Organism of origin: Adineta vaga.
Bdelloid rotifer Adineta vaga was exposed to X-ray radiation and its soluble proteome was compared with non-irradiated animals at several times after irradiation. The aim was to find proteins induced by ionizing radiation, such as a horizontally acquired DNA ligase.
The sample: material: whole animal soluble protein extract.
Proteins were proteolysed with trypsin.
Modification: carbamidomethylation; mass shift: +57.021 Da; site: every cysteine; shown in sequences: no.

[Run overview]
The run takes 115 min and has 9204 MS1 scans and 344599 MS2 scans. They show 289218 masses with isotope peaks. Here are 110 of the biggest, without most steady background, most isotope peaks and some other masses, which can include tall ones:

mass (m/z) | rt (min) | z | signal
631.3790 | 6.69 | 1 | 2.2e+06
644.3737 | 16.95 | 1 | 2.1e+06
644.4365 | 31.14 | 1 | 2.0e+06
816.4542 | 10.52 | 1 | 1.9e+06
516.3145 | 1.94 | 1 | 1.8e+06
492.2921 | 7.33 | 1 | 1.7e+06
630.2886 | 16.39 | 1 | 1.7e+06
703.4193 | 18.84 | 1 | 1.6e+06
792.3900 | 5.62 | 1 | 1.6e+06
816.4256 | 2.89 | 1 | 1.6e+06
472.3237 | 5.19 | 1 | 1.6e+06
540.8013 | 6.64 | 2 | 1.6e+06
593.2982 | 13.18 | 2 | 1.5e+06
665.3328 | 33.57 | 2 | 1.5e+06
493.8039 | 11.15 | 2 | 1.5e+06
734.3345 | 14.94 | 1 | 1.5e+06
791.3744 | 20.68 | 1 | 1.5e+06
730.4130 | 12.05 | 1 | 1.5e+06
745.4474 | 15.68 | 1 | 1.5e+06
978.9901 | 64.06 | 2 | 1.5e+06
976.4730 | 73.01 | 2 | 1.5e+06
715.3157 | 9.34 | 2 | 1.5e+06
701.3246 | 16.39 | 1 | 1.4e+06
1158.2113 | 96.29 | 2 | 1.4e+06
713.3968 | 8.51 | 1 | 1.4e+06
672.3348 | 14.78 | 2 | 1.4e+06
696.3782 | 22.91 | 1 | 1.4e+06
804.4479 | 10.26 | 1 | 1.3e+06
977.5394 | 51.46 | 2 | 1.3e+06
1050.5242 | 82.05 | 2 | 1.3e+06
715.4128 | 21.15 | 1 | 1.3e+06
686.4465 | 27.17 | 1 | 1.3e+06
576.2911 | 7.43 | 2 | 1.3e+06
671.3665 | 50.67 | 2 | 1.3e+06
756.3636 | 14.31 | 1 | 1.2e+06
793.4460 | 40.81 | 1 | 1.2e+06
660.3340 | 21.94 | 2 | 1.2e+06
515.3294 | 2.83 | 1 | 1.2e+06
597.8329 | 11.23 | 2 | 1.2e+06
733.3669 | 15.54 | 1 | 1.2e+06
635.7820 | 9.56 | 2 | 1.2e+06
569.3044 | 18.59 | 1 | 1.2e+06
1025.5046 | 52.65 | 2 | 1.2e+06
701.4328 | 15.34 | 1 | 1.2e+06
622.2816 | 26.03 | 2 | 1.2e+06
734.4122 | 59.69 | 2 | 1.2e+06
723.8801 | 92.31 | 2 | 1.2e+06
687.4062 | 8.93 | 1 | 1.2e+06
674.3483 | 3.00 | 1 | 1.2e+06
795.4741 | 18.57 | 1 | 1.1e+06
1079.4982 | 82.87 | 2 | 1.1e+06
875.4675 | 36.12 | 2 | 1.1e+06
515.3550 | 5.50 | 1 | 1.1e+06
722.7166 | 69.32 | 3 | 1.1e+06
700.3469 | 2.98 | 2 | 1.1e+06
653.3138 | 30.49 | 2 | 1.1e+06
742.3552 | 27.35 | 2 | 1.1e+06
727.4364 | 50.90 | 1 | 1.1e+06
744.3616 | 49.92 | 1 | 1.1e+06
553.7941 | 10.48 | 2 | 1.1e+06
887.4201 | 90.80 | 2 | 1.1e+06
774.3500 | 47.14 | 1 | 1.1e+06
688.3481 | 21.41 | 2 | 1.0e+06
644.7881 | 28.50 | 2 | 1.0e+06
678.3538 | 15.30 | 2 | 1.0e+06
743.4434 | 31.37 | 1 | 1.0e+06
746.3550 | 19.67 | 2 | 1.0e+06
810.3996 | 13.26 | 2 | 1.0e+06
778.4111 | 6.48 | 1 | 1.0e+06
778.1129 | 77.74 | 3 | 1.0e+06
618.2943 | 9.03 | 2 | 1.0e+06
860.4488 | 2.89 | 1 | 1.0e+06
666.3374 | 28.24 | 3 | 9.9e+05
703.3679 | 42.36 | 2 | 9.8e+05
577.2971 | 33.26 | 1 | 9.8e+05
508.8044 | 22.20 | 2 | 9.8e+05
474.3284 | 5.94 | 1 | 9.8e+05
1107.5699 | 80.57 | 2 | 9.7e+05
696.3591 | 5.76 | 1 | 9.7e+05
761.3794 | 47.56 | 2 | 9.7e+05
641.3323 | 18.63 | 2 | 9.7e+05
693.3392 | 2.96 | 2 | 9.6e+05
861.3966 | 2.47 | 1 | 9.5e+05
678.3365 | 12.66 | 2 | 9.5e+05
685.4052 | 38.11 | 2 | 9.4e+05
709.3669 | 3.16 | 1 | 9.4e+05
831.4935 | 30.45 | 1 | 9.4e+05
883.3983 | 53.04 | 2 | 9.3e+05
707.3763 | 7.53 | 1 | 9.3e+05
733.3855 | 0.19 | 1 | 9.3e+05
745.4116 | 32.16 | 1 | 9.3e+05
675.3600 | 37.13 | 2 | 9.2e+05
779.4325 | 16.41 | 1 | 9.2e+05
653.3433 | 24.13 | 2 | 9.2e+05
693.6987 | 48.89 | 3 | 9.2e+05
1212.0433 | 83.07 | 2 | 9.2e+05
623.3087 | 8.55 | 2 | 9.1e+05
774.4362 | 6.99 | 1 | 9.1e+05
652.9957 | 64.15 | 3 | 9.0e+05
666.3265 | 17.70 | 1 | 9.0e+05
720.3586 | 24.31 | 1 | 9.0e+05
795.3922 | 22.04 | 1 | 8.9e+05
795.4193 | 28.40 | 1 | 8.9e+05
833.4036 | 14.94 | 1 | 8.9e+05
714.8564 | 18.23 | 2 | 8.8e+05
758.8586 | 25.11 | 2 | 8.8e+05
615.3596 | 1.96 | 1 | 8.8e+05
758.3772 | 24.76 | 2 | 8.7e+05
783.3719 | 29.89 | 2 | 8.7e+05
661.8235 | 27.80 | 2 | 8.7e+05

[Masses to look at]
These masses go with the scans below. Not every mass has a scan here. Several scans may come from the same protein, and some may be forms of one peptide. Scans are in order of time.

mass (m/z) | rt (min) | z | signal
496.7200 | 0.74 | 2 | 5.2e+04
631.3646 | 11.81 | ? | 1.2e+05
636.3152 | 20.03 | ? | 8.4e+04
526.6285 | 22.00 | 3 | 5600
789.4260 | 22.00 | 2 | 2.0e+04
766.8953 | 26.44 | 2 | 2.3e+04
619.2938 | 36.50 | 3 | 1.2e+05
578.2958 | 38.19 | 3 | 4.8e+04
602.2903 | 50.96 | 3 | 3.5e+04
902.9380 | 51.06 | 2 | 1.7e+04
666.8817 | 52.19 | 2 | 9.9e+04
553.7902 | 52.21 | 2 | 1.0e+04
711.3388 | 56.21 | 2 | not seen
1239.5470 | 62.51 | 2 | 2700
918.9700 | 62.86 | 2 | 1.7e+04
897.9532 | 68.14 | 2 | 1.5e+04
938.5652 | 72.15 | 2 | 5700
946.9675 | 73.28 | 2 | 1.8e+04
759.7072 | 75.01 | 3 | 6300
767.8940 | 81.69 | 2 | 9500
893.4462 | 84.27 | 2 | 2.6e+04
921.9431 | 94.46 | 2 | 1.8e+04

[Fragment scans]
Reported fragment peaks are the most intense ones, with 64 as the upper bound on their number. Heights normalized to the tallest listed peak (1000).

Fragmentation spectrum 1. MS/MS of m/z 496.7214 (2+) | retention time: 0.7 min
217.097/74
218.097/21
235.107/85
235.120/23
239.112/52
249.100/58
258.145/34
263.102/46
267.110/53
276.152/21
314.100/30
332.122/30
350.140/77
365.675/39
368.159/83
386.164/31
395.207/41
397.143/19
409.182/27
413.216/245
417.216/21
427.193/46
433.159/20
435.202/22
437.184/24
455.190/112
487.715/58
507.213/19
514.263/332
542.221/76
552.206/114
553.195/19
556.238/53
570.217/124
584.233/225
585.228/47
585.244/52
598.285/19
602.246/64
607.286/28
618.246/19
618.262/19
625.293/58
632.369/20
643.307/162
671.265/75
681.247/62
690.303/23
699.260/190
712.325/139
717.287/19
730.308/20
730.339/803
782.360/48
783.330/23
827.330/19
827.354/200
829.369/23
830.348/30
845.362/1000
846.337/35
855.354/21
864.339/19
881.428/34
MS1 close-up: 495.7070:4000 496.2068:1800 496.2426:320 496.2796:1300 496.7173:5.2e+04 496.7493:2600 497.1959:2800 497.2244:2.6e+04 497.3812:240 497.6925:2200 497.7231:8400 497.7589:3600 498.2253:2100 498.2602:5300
Top hit: FDSETHEK (very strong)
Interpreted peaks: 276.152: y2 | 413.216: y3 | 514.263: y4 | 643.307: y5 | 730.339: y6 | 365.675: y6^2+ | 845.362: y7 | 263.102: b2 | 350.140: b3 | 717.287: b6 | 846.337: b7 | 258.145: y2-H2O | 395.207: y3-H2O | 625.293: y5-H2O | 712.325: y6-H2O | 827.354: y7-H2O | 332.122: b3-H2O | 699.260: b6-H2O | 235.107: a2 | 487.715: precursor-H2O^2+ | 249.100: int(HE-H2O) | 267.110: int(HE) | 368.159: int(ETH) | 433.159: int(DSET) | 455.190: int(SETH)

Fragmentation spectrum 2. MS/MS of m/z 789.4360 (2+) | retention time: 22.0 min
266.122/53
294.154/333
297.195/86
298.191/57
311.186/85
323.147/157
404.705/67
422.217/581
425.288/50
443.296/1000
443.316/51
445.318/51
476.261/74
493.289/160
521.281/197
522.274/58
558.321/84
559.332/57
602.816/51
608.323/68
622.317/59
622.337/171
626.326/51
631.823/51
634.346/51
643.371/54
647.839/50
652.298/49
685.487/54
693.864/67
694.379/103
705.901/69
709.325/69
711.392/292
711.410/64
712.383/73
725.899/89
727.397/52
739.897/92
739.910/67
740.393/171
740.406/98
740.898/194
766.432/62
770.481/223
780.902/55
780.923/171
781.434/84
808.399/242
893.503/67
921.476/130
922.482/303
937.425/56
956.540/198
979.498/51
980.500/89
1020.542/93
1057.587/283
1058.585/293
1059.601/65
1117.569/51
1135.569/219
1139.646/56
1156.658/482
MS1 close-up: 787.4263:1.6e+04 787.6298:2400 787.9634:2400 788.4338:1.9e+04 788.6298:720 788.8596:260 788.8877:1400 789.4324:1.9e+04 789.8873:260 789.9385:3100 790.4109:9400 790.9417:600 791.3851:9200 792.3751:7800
Top hit: no confident match

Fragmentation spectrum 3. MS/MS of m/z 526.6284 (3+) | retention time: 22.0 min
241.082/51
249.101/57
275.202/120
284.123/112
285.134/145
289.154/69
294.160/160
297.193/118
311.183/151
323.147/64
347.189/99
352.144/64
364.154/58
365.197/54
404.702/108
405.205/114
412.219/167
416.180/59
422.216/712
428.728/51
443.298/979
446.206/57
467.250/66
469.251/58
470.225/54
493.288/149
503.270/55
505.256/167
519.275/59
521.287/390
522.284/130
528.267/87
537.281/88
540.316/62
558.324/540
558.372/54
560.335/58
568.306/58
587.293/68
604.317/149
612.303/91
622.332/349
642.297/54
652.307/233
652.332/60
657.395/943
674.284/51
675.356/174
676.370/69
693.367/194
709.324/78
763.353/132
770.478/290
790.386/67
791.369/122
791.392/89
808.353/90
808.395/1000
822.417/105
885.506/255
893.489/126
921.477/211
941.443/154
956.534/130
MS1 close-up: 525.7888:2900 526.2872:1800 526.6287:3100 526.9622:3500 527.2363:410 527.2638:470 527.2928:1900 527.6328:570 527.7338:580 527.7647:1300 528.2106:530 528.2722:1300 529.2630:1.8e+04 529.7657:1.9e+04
Top hit: none found

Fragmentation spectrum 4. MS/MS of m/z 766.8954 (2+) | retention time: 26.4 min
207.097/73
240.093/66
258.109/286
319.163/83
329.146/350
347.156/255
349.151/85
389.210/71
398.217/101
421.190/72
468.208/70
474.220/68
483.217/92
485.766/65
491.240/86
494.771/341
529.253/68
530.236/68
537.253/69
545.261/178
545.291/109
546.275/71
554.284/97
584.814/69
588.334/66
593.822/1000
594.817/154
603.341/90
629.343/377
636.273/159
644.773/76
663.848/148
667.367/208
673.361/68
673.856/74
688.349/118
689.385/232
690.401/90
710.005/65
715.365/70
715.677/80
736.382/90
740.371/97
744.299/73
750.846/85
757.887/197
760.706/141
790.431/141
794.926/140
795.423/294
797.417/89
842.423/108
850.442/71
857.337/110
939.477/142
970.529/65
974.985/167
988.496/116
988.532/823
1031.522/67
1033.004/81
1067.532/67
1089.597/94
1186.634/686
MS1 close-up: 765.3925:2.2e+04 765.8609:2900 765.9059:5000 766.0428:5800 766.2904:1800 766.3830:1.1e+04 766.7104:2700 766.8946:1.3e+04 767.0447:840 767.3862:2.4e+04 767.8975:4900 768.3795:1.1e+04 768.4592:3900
Top hit: TSSAPTPTTTELAQK (very strong)
Interpreted peaks: 588.334: y5 | 689.385: y6 | 790.431: y7 | 988.532: y9 | 494.771: y9^2+ | 1089.597: y10 | 545.291: y10^2+ | 1186.634: y11 | 593.822: y11^2+ | 629.343: y12^2+ | 347.156: b4 | 545.261: b6 | 970.529: y9-H2O | 485.766: y9-H2O^2+ | 584.814: y11-H2O^2+ | 663.848: y13-H2O^2+ | 258.109: b3-H2O | 329.146: b4-H2O | 319.163: a4 | 757.887: precursor-H2O^2+

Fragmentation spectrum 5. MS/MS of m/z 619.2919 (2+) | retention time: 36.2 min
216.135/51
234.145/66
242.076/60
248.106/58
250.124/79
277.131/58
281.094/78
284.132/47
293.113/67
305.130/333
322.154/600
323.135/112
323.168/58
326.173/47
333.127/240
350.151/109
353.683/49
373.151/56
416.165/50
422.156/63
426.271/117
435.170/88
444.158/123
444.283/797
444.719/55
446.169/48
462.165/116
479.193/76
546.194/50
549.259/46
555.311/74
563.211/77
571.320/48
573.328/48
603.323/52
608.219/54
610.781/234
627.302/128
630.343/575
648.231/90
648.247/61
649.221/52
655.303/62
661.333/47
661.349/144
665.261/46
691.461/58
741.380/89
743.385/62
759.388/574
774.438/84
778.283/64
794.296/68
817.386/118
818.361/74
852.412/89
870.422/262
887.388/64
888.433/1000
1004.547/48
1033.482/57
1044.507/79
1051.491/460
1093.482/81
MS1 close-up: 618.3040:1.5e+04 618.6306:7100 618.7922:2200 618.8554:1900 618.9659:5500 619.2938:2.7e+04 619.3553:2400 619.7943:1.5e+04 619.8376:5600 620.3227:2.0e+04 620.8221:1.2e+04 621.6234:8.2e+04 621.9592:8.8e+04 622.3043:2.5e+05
Top hit: WYEQ[+0.9840]GEPLSK (very strong)
Interpreted peaks: 234.145: y2 | 444.283: y4 | 573.328: y5 | 630.343: y6 | 759.388: y7 | 888.433: y8 | 444.719: y8^2+ | 1051.491: y9 | 350.151: b2 | 479.193: b3 | 665.261: b5 | 794.296: b6 | 216.135: y2-H2O | 426.271: y4-H2O | 555.311: y5-H2O | 741.380: y7-H2O | 870.422: y8-H2O | 1033.482: y9-H2O | 648.231: b5-NH3 | 322.154: a2 | 610.781: precursor-NH3^2+ | 293.113: int(YE) | 422.156: int(YEQ[+0.9840])

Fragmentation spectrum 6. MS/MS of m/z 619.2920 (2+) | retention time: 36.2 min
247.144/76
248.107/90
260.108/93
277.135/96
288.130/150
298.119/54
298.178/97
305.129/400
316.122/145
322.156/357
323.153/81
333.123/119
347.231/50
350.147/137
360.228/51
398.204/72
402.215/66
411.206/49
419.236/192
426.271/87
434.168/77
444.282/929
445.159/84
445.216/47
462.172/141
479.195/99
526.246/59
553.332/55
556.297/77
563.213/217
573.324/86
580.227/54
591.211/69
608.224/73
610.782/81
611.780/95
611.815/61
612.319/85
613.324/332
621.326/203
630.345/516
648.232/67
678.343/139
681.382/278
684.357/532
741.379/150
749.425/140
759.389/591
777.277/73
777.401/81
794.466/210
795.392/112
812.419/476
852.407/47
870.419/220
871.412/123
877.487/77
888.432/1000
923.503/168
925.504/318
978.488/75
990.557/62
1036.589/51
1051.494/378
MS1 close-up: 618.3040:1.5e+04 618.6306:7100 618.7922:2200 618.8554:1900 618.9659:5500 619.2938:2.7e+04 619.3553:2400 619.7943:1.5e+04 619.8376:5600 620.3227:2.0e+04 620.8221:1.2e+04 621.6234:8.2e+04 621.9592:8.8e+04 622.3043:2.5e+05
Same precursor as scan 5 and at about the same time. The peaks in common include that scan's b2, b3, y4, y5, y6, y7, y8 and y9.
Top hit: WYEQ[+0.9840]GEPLSK (very strong)
Interpreted peaks: 347.231: y3 | 444.282: y4 | 573.324: y5 | 630.345: y6 | 759.389: y7 | 888.432: y8 | 1051.494: y9 | 526.246: y9^2+ | 350.147: b2 | 479.195: b3 | 426.271: y4-H2O | 556.297: y5-NH3 | 613.324: y6-NH3 | 741.379: y7-H2O | 870.419: y8-H2O | 871.412: y8-NH3 | 591.211: b4-NH3 | 648.232: b5-NH3 | 777.277: b6-NH3 | 322.156: a2 | 610.782: precursor-NH3^2+ | 298.178: int(PLS) | 445.159: int(EQ[+0.9840]GE)

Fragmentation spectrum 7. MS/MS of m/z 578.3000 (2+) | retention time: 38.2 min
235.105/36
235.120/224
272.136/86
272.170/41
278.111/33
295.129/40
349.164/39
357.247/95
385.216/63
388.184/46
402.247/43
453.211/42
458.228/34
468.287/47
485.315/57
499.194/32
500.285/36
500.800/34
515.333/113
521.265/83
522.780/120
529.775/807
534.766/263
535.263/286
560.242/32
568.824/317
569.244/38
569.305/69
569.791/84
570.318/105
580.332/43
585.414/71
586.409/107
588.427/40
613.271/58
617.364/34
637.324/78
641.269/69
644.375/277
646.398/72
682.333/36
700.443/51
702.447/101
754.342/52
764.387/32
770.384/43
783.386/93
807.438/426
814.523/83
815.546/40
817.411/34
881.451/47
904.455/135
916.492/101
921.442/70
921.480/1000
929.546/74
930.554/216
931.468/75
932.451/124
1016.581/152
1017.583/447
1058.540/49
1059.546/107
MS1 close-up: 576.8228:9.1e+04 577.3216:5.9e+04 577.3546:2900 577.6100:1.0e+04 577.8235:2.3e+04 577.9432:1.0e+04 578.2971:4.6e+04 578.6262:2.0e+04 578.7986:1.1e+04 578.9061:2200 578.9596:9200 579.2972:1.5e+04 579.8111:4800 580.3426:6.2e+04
Top hit: PHNYELINR (very strong)
Interpreted peaks: 402.247: y3 | 515.333: y4 | 644.375: y5 | 807.438: y6 | 921.480: y7 | 1058.540: y8 | 529.775: y8^2+ | 235.120: b2 | 349.164: b3 | 641.269: b5 | 272.136: y2-NH3 | 385.216: y3-NH3 | 904.455: y7-NH3 | 521.265: y8-NH3^2+ | 613.271: a5 | 569.791: precursor-NH3^2+

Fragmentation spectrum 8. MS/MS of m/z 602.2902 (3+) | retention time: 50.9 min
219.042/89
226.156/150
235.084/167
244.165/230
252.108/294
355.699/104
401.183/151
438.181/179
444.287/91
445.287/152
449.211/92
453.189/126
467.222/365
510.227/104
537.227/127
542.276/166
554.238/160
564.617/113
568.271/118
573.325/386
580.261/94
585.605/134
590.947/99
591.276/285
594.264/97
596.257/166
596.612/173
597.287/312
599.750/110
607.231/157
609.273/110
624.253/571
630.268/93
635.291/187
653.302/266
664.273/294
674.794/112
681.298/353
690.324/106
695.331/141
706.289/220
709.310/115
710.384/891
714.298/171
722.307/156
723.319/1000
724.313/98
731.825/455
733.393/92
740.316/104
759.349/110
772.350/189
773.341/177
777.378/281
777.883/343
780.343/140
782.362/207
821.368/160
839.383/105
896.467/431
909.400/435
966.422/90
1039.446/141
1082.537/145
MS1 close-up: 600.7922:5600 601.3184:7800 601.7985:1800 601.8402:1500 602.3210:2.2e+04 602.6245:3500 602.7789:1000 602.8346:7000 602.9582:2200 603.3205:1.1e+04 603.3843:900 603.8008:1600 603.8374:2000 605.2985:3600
Top hit: NHADWVWWHETVPK (very strong)
Interpreted peaks: 244.165: y2 | 444.287: y4 | 573.325: y5 | 710.384: y6 | 355.699: y6^2+ | 896.467: y7 | 1082.537: y8 | 777.378: y12^2+ | 252.108: b2 | 438.181: b4 | 624.253: b5 | 723.319: b6 | 909.400: b7 | 681.298: b10^2+ | 731.825: b11^2+ | 226.156: y2-H2O | 235.084: b2-NH3 | 607.231: b5-NH3 | 706.289: b6-NH3 | 772.350: b12-H2O^2+ | 821.368: b13-NH3^2+ | 596.257: a5 | 695.331: a6 | 596.612: precursor-NH3^3+ | 401.183: int(DWV) | 453.189: int(WHE) | 467.222: int(HETV) | 510.227: int(WWH) | 554.238: int(WHET) | 777.883: y12^2+ M+1

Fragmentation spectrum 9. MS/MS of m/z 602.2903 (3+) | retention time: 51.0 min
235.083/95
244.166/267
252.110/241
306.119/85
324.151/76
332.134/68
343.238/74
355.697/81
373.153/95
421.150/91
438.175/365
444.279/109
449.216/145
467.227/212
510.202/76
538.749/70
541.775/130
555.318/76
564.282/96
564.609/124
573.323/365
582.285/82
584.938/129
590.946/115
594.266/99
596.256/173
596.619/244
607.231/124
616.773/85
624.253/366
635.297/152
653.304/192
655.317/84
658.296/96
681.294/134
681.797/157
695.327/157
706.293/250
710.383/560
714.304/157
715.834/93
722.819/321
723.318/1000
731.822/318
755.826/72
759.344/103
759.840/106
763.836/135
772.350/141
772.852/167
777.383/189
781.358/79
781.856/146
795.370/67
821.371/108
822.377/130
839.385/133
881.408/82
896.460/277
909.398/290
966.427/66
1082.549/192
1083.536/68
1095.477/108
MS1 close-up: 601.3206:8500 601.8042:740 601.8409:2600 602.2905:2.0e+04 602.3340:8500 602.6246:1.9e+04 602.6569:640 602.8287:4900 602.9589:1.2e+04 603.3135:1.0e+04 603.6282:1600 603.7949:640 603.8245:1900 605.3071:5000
The same precursor as scan 8 and at about the same time. Recurring here: that scan's y2, y4, y5, y6, y6^2+, y7, y8 and y12^2+.
Top hit: NHADWVWWHETVPK (very strong)
Interpreted peaks: 244.166: y2 | 343.238: y3 | 444.279: y4 | 573.323: y5 | 710.383: y6 | 355.697: y6^2+ | 896.460: y7 | 1082.549: y8 | 541.775: y8^2+ | 777.383: y12^2+ | 252.110: b2 | 438.175: b4 | 624.253: b5 | 723.318: b6 | 909.398: b7 | 1095.477: b8 | 616.773: b9^2+ | 681.294: b10^2+ | 731.822: b11^2+ | 781.358: b12^2+ | 555.318: y5-H2O | 235.083: b2-NH3 | 306.119: b3-NH3 | 421.150: b4-NH3 | 607.231: b5-NH3 | 706.293: b6-NH3 | 722.819: b11-H2O^2+ | 772.350: b12-H2O^2+ | 772.852: b12-NH3^2+ | 821.371: b13-NH3^2+ | 596.256: a5 | 695.327: a6 | 881.408: a7 | 596.619: precursor-NH3^3+ | 373.153: int(ADW) | 467.227: int(HETV) | 681.797: b10^2+ M+1 | 781.856: b12^2+ M+1

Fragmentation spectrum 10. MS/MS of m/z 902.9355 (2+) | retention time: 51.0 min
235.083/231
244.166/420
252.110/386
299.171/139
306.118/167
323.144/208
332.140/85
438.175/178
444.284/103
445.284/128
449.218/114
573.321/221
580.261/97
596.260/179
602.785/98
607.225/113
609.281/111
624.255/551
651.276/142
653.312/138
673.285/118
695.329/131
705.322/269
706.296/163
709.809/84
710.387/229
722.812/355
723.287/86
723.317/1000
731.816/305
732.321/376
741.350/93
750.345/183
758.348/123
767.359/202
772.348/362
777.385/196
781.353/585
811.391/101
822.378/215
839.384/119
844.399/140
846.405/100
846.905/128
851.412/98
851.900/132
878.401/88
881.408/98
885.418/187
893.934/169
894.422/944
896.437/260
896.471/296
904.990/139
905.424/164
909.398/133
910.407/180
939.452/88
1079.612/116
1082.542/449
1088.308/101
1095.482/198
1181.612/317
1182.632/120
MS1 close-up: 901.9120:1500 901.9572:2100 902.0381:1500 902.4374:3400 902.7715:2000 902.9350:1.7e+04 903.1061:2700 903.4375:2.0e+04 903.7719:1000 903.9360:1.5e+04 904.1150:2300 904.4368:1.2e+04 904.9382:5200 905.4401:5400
Same neutral mass as scan 9, in a different charge state and at about the same time. Recurring here: that scan's b12^2+, y2, y4, y5, y6, y7, y8 and y12^2+.
Top hit: NHADWVWWHETVPK (very strong)
Interpreted peaks: 244.166: y2 | 444.284: y4 | 573.321: y5 | 710.387: y6 | 896.471: y7 | 1082.542: y8 | 1181.612: y9 | 777.385: y12^2+ | 252.110: b2 | 323.144: b3 | 438.175: b4 | 624.255: b5 | 723.317: b6 | 909.398: b7 | 1095.482: b8 | 731.816: b11^2+ | 781.353: b12^2+ | 235.083: b2-NH3 | 306.118: b3-NH3 | 607.225: b5-NH3 | 705.322: b6-H2O | 706.296: b6-NH3 | 722.812: b11-H2O^2+ | 772.348: b12-H2O^2+ | 596.260: a5 | 695.329: a6 | 881.408: a7 | 893.934: precursor-H2O^2+ | 894.422: precursor-NH3^2+ | 732.321: b11^2+ M+1

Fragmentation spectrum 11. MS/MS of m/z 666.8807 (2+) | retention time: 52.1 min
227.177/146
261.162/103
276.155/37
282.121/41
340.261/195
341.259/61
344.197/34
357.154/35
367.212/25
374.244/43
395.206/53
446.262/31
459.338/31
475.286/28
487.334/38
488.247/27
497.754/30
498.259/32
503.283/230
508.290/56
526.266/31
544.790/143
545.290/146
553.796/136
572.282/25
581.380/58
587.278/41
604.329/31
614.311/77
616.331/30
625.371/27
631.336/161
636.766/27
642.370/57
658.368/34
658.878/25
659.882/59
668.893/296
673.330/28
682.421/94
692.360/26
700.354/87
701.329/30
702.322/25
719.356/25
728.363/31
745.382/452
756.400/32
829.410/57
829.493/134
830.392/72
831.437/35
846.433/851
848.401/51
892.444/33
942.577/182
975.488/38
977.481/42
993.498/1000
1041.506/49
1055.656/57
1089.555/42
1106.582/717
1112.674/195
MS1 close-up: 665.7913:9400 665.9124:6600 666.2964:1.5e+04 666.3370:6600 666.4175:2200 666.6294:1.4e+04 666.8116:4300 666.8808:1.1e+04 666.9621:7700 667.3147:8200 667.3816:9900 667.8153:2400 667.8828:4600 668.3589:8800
Top hit: LIIFTNQGGIEK (very strong)
Interpreted peaks: 276.155: y2 | 446.262: y4 | 503.283: y5 | 631.336: y6 | 745.382: y7 | 846.433: y8 | 993.498: y9 | 1106.582: y10 | 553.796: y10^2+ | 227.177: b2 | 340.261: b3 | 487.334: b4 | 614.311: y6-NH3 | 728.363: y7-NH3 | 829.410: y8-NH3 | 975.488: y9-H2O | 488.247: y9-H2O^2+ | 1089.555: y10-NH3 | 544.790: y10-H2O^2+ | 545.290: y10-NH3^2+ | 658.368: precursor-NH3^2+ | 261.162: int(IF) | 357.154: int(NQGG) | 374.244: int(IIF)

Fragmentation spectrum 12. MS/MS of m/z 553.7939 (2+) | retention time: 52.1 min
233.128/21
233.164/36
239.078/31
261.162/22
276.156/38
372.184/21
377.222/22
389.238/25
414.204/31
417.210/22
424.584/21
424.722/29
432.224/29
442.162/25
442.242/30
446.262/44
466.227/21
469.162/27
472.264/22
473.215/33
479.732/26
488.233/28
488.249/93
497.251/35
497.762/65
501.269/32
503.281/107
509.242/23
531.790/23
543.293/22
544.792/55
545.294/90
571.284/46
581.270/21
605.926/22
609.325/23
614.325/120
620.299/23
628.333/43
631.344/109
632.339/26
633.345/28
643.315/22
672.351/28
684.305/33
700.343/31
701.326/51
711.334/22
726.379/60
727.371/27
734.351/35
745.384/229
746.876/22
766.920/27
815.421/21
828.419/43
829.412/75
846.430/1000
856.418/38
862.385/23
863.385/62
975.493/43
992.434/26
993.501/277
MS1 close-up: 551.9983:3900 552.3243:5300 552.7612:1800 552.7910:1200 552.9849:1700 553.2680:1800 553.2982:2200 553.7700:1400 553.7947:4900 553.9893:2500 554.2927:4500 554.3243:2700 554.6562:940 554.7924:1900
Against scan 11, the neutral mass is about 226.17 Da lighter. The two peak together, so the shorter may have broken off the longer in the ion source. The peaks in common include that scan's y2, y4, y5, y6, y7, y8 and y9. Moved by the same mass: scan 11's b4 to 261.162 (b2 here).
Top hit: IFTNQGGIEK (very strong)
Interpreted peaks: 276.156: y2 | 389.238: y3 | 446.262: y4 | 503.281: y5 | 631.344: y6 | 745.384: y7 | 846.430: y8 | 993.501: y9 | 497.251: y9^2+ | 261.162: b2 | 727.371: y7-H2O | 828.419: y8-H2O | 829.412: y8-NH3 | 975.493: y9-H2O | 488.249: y9-H2O^2+ | 643.315: b6-H2O | 700.343: b7-H2O | 701.326: b7-NH3 | 233.164: a2 | 544.792: precursor-H2O^2+

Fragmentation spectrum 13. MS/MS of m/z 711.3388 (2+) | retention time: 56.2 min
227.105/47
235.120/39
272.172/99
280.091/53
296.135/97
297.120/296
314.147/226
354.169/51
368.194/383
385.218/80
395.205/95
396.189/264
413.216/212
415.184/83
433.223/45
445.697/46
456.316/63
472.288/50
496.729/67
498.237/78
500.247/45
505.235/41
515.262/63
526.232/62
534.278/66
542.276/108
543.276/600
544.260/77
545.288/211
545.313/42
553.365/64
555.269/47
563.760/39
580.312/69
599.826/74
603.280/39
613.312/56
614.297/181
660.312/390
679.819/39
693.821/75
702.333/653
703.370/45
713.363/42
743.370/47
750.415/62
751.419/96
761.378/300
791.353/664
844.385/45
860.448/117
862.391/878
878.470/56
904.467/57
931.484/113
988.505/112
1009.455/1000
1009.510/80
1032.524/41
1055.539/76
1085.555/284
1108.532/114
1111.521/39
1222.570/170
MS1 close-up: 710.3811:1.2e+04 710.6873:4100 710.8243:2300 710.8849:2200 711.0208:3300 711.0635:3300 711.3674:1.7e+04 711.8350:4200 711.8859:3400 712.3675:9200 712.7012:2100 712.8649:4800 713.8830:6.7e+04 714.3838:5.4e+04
Top hit: QANVFAMDCIPR (very strong)
Interpreted peaks: 272.172: y2 | 545.288: y4 | 660.312: y5 | 791.353: y6 | 862.391: y7 | 1009.455: y8 | 505.235: y8^2+ | 1108.532: y9 | 1222.570: y10 | 314.147: b3 | 413.216: b4 | 844.385: y7-H2O | 603.280: y10-NH3^2+ | 296.135: b3-H2O | 297.120: b3-NH3 | 395.205: b4-H2O | 396.189: b4-NH3 | 542.276: b5-H2O | 613.312: b6-H2O | 614.297: b6-NH3 | 385.218: a4 | 702.333: precursor-H2O^2+

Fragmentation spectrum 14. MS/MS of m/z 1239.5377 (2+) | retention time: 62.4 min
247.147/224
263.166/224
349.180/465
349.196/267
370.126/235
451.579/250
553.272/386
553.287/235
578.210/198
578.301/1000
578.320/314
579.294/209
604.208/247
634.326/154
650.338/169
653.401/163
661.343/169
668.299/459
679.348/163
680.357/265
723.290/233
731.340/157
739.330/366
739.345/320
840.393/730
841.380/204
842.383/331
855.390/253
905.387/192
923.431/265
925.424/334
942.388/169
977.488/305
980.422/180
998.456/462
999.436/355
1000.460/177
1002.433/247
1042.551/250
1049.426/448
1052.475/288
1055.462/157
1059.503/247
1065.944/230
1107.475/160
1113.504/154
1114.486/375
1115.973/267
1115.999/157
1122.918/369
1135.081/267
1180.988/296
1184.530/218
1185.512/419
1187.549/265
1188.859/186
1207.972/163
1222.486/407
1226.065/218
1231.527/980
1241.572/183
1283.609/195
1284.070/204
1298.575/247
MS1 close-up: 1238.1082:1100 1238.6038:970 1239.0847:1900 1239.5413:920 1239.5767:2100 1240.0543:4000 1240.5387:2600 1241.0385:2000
Top hit: unassigned

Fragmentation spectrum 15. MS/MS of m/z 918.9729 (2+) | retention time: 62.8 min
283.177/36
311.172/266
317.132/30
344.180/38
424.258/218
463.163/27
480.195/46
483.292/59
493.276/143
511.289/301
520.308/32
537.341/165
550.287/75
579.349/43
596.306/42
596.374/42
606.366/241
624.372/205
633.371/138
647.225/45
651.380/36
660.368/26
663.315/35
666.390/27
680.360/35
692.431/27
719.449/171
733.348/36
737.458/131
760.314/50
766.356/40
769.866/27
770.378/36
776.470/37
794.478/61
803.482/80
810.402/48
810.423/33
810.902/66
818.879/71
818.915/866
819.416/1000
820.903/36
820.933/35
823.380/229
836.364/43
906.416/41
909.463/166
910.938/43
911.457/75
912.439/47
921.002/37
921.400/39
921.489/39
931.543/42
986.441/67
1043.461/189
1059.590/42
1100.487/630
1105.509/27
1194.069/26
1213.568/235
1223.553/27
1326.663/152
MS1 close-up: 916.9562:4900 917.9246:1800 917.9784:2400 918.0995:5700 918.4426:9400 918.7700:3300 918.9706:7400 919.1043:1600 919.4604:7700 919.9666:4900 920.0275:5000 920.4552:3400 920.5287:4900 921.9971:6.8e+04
Top hit: SLPNVILGGYGTDSTGTGK (very strong)
Interpreted peaks: 550.287: y6 | 766.356: y8 | 823.380: y9 | 986.441: y10 | 1043.461: y11 | 1100.487: y12 | 1213.568: y13 | 1326.663: y14 | 770.378: y16^2+ | 818.915: y17^2+ | 511.289: b5 | 624.372: b6 | 737.458: b7 | 794.478: b8 | 810.402: y17-NH3^2+ | 493.276: b5-H2O | 606.366: b6-H2O | 719.449: b7-H2O | 776.470: b8-H2O | 483.292: a5 | 596.374: a6 | 311.172: int(PNV) | 424.258: int(LPNV) | 537.341: int(PNVIL) | 810.902: y17-NH3^2+ M+1 | 819.416: y17^2+ M+1

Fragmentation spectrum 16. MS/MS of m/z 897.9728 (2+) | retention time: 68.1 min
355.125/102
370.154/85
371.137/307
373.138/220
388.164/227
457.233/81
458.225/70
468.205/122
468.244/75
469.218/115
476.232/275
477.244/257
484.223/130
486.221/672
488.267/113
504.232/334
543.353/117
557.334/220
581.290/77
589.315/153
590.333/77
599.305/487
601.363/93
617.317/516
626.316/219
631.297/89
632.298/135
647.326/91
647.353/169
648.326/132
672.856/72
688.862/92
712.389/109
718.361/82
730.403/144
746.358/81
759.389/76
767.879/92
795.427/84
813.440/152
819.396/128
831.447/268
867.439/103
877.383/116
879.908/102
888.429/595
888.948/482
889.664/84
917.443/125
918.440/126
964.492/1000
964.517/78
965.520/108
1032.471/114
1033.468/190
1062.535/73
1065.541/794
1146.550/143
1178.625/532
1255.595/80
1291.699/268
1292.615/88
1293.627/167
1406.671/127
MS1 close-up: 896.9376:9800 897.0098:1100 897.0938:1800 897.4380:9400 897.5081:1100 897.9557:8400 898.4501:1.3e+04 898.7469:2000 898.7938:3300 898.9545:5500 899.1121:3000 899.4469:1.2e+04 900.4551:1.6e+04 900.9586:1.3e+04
Top hit: ESSSIIITPGYGLCVAK (very strong)
Interpreted peaks: 477.244: y4 | 590.333: y5 | 647.353: y6 | 867.439: y8 | 964.492: y9 | 1065.541: y10 | 1178.625: y11 | 1291.699: y12 | 504.232: b5 | 617.317: b6 | 730.403: b7 | 831.447: b8 | 373.138: b4-H2O | 486.221: b5-H2O | 599.305: b6-H2O | 712.389: b7-H2O | 813.440: b8-H2O | 476.232: a5 | 589.315: a6

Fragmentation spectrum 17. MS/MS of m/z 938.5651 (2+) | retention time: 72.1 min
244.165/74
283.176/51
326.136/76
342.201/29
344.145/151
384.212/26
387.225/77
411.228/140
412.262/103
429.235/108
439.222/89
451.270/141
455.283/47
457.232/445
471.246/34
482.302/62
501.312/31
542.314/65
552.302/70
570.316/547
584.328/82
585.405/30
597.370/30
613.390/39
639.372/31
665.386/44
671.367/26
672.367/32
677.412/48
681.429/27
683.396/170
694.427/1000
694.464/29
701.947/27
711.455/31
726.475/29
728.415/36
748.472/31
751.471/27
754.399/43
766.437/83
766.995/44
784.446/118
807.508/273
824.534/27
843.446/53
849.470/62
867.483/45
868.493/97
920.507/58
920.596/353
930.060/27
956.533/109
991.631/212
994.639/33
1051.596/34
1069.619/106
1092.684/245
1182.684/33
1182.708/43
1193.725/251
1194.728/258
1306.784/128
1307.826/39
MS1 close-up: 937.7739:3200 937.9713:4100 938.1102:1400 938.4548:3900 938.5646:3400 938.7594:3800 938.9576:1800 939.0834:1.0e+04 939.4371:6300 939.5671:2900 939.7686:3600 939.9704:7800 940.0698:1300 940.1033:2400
Top hit: EVDIIITTALIPGKPAPK (very strong)
Interpreted peaks: 244.165: y2 | 412.262: y4 | 597.370: y6 | 694.427: y7 | 807.508: y8 | 920.596: y9 | 991.631: y10 | 1092.684: y11 | 1193.725: y12 | 766.995: y15^2+ | 344.145: b3 | 457.232: b4 | 570.316: b5 | 683.396: b6 | 784.446: b7 | 956.533: b9 | 1069.619: b10 | 1182.708: b11 | 701.947: y14-NH3^2+ | 326.136: b3-H2O | 439.222: b4-H2O | 552.302: b5-H2O | 665.386: b6-H2O | 766.437: b7-H2O | 867.483: b8-H2O | 1051.596: b10-H2O | 429.235: a4 | 930.060: precursor-NH3^2+ | 283.176: int(PGK) | 342.201: int(DII) | 387.225: int(ITTA) | 451.270: int(PGKPA) | 1194.728: y12 M+1

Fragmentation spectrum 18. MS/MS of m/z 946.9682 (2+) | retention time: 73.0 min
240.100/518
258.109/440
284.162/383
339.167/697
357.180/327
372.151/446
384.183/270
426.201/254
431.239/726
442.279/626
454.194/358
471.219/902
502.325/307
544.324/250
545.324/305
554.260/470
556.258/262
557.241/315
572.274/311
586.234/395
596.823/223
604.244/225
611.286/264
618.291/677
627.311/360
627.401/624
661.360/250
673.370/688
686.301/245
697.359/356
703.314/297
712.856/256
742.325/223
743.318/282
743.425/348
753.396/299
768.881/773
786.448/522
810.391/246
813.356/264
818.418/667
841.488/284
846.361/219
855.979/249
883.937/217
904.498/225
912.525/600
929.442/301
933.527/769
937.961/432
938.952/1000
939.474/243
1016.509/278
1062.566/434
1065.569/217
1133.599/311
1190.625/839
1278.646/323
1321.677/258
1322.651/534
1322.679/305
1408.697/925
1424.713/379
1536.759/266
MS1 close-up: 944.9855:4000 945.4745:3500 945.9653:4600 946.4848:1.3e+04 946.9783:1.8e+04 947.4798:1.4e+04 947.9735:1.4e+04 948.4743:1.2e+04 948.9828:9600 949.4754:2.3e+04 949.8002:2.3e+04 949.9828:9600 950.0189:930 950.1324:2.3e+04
Top hit: EQVQSMGAEFLELHFK (very strong)
Interpreted peaks: 431.239: y3 | 544.324: y4 | 673.370: y5 | 786.448: y6 | 933.527: y7 | 1062.566: y8 | 1133.599: y9 | 1190.625: y10 | 1321.677: y11 | 1408.697: y12 | 1536.759: y13 | 768.881: y13^2+ | 818.418: y14^2+ | 258.109: b2 | 357.180: b3 | 572.274: b5 | 703.314: b6 | 240.100: b2-H2O | 339.167: b3-H2O | 554.260: b5-H2O | 742.325: b7-H2O | 743.318: b7-NH3 | 813.356: b8-H2O | 937.961: precursor-H2O^2+ | 1322.679: y11 M+1

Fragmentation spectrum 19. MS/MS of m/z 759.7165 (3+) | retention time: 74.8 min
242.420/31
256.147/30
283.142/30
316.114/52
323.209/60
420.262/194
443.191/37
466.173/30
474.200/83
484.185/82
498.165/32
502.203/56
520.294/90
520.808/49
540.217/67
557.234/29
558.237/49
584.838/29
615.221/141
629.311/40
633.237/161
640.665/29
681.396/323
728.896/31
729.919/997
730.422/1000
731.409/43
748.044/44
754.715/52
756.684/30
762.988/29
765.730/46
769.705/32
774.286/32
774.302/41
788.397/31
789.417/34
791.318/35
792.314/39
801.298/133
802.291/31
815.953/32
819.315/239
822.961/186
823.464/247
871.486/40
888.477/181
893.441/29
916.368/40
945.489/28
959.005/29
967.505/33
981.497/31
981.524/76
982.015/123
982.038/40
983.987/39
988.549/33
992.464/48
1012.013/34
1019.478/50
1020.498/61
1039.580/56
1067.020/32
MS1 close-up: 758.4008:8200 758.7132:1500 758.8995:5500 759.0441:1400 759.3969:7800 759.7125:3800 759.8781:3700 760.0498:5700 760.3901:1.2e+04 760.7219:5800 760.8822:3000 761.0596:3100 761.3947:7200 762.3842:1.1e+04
Top hit: EGEWMWPPPKPAAIENPLSK (strong)
Interpreted peaks: 871.486: y8 | 1039.580: y10 | 520.294: y10^2+ | 681.396: y13^2+ | 729.919: y14^2+ | 822.961: y15^2+ | 888.477: y16^2+ | 981.524: y17^2+ | 316.114: b3 | 633.237: b5 | 819.315: b6 | 916.368: b7 | 484.185: b4-H2O | 615.221: b5-H2O | 801.298: b6-H2O | 791.318: a6 | 323.209: int(PPK) | 420.262: int(PPPK) | 730.422: y14^2+ M+1 | 823.464: y15^2+ M+1

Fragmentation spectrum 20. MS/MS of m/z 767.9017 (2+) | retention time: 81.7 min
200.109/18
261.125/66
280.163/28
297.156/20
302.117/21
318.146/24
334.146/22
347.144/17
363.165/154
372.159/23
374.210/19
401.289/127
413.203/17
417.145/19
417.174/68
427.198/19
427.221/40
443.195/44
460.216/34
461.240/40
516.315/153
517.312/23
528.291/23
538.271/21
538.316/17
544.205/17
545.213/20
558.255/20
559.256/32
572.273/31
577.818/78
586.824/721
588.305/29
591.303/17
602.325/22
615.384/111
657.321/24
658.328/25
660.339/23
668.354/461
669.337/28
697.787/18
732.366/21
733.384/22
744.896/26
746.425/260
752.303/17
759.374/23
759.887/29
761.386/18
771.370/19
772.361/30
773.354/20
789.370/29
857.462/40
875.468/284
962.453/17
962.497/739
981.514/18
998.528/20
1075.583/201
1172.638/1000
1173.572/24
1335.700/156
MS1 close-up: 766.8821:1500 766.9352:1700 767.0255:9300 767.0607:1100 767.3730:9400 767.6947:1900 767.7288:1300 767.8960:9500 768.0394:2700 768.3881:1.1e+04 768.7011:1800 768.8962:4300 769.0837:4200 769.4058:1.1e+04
Top hit: AQYPIAEM[+15.9949]VDILR (weak); else AQYP[+15.9949]IAEMVDILR (weak)
The fragments leave the site open.
Interpreted peaks (best match): 401.289: y3 | 516.315: y4 | 615.384: y5 | 962.497: y8 | 1075.583: y9 | 1172.638: y10 | 586.824: y10^2+ | 1335.700: y11 | 668.354: y11^2+ | 363.165: b3 | 460.216: b4 | 577.818: y10-H2O^2+ | 443.195: b4-NH3 | 261.125: int(YP) | 374.210: int(YPI)

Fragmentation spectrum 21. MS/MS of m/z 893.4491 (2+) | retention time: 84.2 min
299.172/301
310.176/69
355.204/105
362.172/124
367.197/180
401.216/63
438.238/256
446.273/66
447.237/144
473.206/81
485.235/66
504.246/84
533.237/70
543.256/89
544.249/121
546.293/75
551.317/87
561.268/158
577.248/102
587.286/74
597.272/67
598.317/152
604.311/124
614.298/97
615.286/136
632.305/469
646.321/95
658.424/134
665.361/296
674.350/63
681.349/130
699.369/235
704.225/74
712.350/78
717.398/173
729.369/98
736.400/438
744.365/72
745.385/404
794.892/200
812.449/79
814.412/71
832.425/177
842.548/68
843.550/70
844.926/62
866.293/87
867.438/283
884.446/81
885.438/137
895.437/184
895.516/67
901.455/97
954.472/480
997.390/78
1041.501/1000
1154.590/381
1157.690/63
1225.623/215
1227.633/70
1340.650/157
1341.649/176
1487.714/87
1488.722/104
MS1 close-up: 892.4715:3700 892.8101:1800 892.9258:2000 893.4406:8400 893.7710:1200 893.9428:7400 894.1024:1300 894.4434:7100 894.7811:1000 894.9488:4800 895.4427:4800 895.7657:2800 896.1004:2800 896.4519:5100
Top hit: AQVFDALSSMANIAGYK (very strong)
Interpreted peaks: 310.176: y2 | 367.197: y3 | 438.238: y4 | 551.317: y5 | 665.361: y6 | 736.400: y7 | 867.438: y8 | 954.472: y9 | 1041.501: y10 | 1154.590: y11 | 1225.623: y12 | 1340.650: y13 | 1487.714: y14 | 744.365: y14^2+ | 299.172: b3 | 561.268: b5 | 632.305: b6 | 745.385: b7 | 832.425: b8 | 604.311: y12-H2O^2+ | 543.256: b5-H2O | 614.298: b6-H2O | 814.412: b8-H2O | 717.398: a7 | 884.446: precursor-H2O^2+ | 362.172: int(VFD) | 1341.649: y13 M+1 | 1488.722: y14 M+1

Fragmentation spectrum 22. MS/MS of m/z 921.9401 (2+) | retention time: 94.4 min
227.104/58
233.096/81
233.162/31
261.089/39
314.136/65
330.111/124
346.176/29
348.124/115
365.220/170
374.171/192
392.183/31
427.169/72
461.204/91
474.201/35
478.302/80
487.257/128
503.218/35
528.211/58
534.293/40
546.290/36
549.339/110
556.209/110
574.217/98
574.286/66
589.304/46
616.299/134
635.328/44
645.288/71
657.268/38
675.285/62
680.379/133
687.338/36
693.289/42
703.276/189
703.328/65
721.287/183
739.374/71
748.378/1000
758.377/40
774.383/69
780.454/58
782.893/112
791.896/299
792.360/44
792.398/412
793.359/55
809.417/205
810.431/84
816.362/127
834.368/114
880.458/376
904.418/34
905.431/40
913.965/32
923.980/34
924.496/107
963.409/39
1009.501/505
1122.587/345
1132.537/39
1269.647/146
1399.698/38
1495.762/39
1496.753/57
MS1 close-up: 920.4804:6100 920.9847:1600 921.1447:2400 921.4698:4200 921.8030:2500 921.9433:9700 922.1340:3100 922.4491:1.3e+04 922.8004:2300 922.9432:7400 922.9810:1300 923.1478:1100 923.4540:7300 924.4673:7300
Top hit: EMSPEFIEAEMALFAK (very strong)
Interpreted peaks: 365.220: y3 | 478.302: y4 | 549.339: y5 | 680.379: y6 | 809.417: y7 | 880.458: y8 | 1009.501: y9 | 1122.587: y10 | 1269.647: y11 | 635.328: y11^2+ | 1495.762: y13 | 748.378: y13^2+ | 791.896: y14^2+ | 261.089: b2 | 348.124: b3 | 574.217: b5 | 721.287: b6 | 834.368: b7 | 963.409: b8 | 792.398: y7-NH3 | 739.374: y13-H2O^2+ | 782.893: y14-H2O^2+ | 330.111: b3-H2O | 427.169: b4-H2O | 556.209: b5-H2O | 703.276: b6-H2O | 816.362: b7-H2O | 233.096: a2 | 693.289: a6 | 227.104: int(PE) | 314.136: int(SPE) | 374.171: int(PEF) | 461.204: int(SPEF) | 487.257: int(PEFI) | 616.299: int(PEFIE) | 687.338: int(PEFIEA) | 1496.753: y13 M+1

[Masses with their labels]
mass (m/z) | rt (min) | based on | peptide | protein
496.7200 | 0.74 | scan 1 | FDSETHEK | Bifunctional polynucleotide phosphatase/kinase (A0A813S471)
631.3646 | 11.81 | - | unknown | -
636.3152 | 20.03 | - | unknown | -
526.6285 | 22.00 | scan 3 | unknown | -
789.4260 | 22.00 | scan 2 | unknown | -
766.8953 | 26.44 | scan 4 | TSSAPTPTTTELAQK | NAD(P) transhydrogenase, mitochondrial (A0A813WCF6)
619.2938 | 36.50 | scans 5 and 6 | WYEQ[+0.9840]GEPLSK | Bifunctional polynucleotide phosphatase/kinase (A0A813S471)
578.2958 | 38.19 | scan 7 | PHNYELINR | Bifunctional polynucleotide phosphatase/kinase (A0A813S471)
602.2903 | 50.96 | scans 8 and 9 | NHADWVWWHETVPK | Bifunctional polynucleotide phosphatase/kinase (A0A813S471)
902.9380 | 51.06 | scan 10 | NHADWVWWHETVPK | Bifunctional polynucleotide phosphatase/kinase (A0A813S471)
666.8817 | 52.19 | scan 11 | LIIFTNQGGIEK | Bifunctional polynucleotide phosphatase/kinase (A0A813S471)
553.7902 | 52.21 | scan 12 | IFTNQGGIEK | Bifunctional polynucleotide phosphatase/kinase (A0A813S471)
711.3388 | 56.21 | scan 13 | QANVFAMDCIPR | NAD(P) transhydrogenase, mitochondrial (A0A813WCF6)
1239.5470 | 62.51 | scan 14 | unknown | -
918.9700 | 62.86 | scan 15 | SLPNVILGGYGTDSTGTGK | NAD(P) transhydrogenase, mitochondrial (A0A813WCF6)
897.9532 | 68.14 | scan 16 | ESSSIIITPGYGLCVAK | NAD(P) transhydrogenase, mitochondrial (A0A813WCF6)
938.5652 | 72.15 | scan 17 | EVDIIITTALIPGKPAPK | NAD(P) transhydrogenase, mitochondrial (A0A813WCF6)
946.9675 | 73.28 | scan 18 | EQVQSMGAEFLELHFK | NAD(P) transhydrogenase, mitochondrial (A0A813WCF6)
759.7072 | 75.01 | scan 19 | EGEWMWPPPKPAAIENPLSK | a variant or close relative of NAD(P) transhydrogenase, mitochondrial (A0A813WCF6)
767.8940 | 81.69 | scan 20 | AQYPIAEM[+15.9949]VDILR (site uncertain) | NAD(P) transhydrogenase, mitochondrial (A0A813WCF6)
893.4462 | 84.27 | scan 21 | AQVFDALSSMANIAGYK | NAD(P) transhydrogenase, mitochondrial (A0A813WCF6)
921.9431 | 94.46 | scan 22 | EMSPEFIEAEMALFAK | NAD(P) transhydrogenase, mitochondrial (A0A813WCF6)

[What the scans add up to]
- Scans 1, 5, 6, 7, 8, 9, 10, 11 and 12: 6 peptides of Bifunctional polynucleotide phosphatase/kinase (BJG266_LOCUS4651, A0A813S471, Adineta steineri). These scans cover residues 33-42, 82-95, 107-118, 281-289 and 401-408 of its 416 residues.
- Scans 4, 13, 15, 16, 17, 18, 19, 20, 21 and 22: 10 peptides of NAD(P) transhydrogenase, mitochondrial (EDS130_LOCUS7416, A0A813WCF6, Adineta ricciae) or of its close relatives.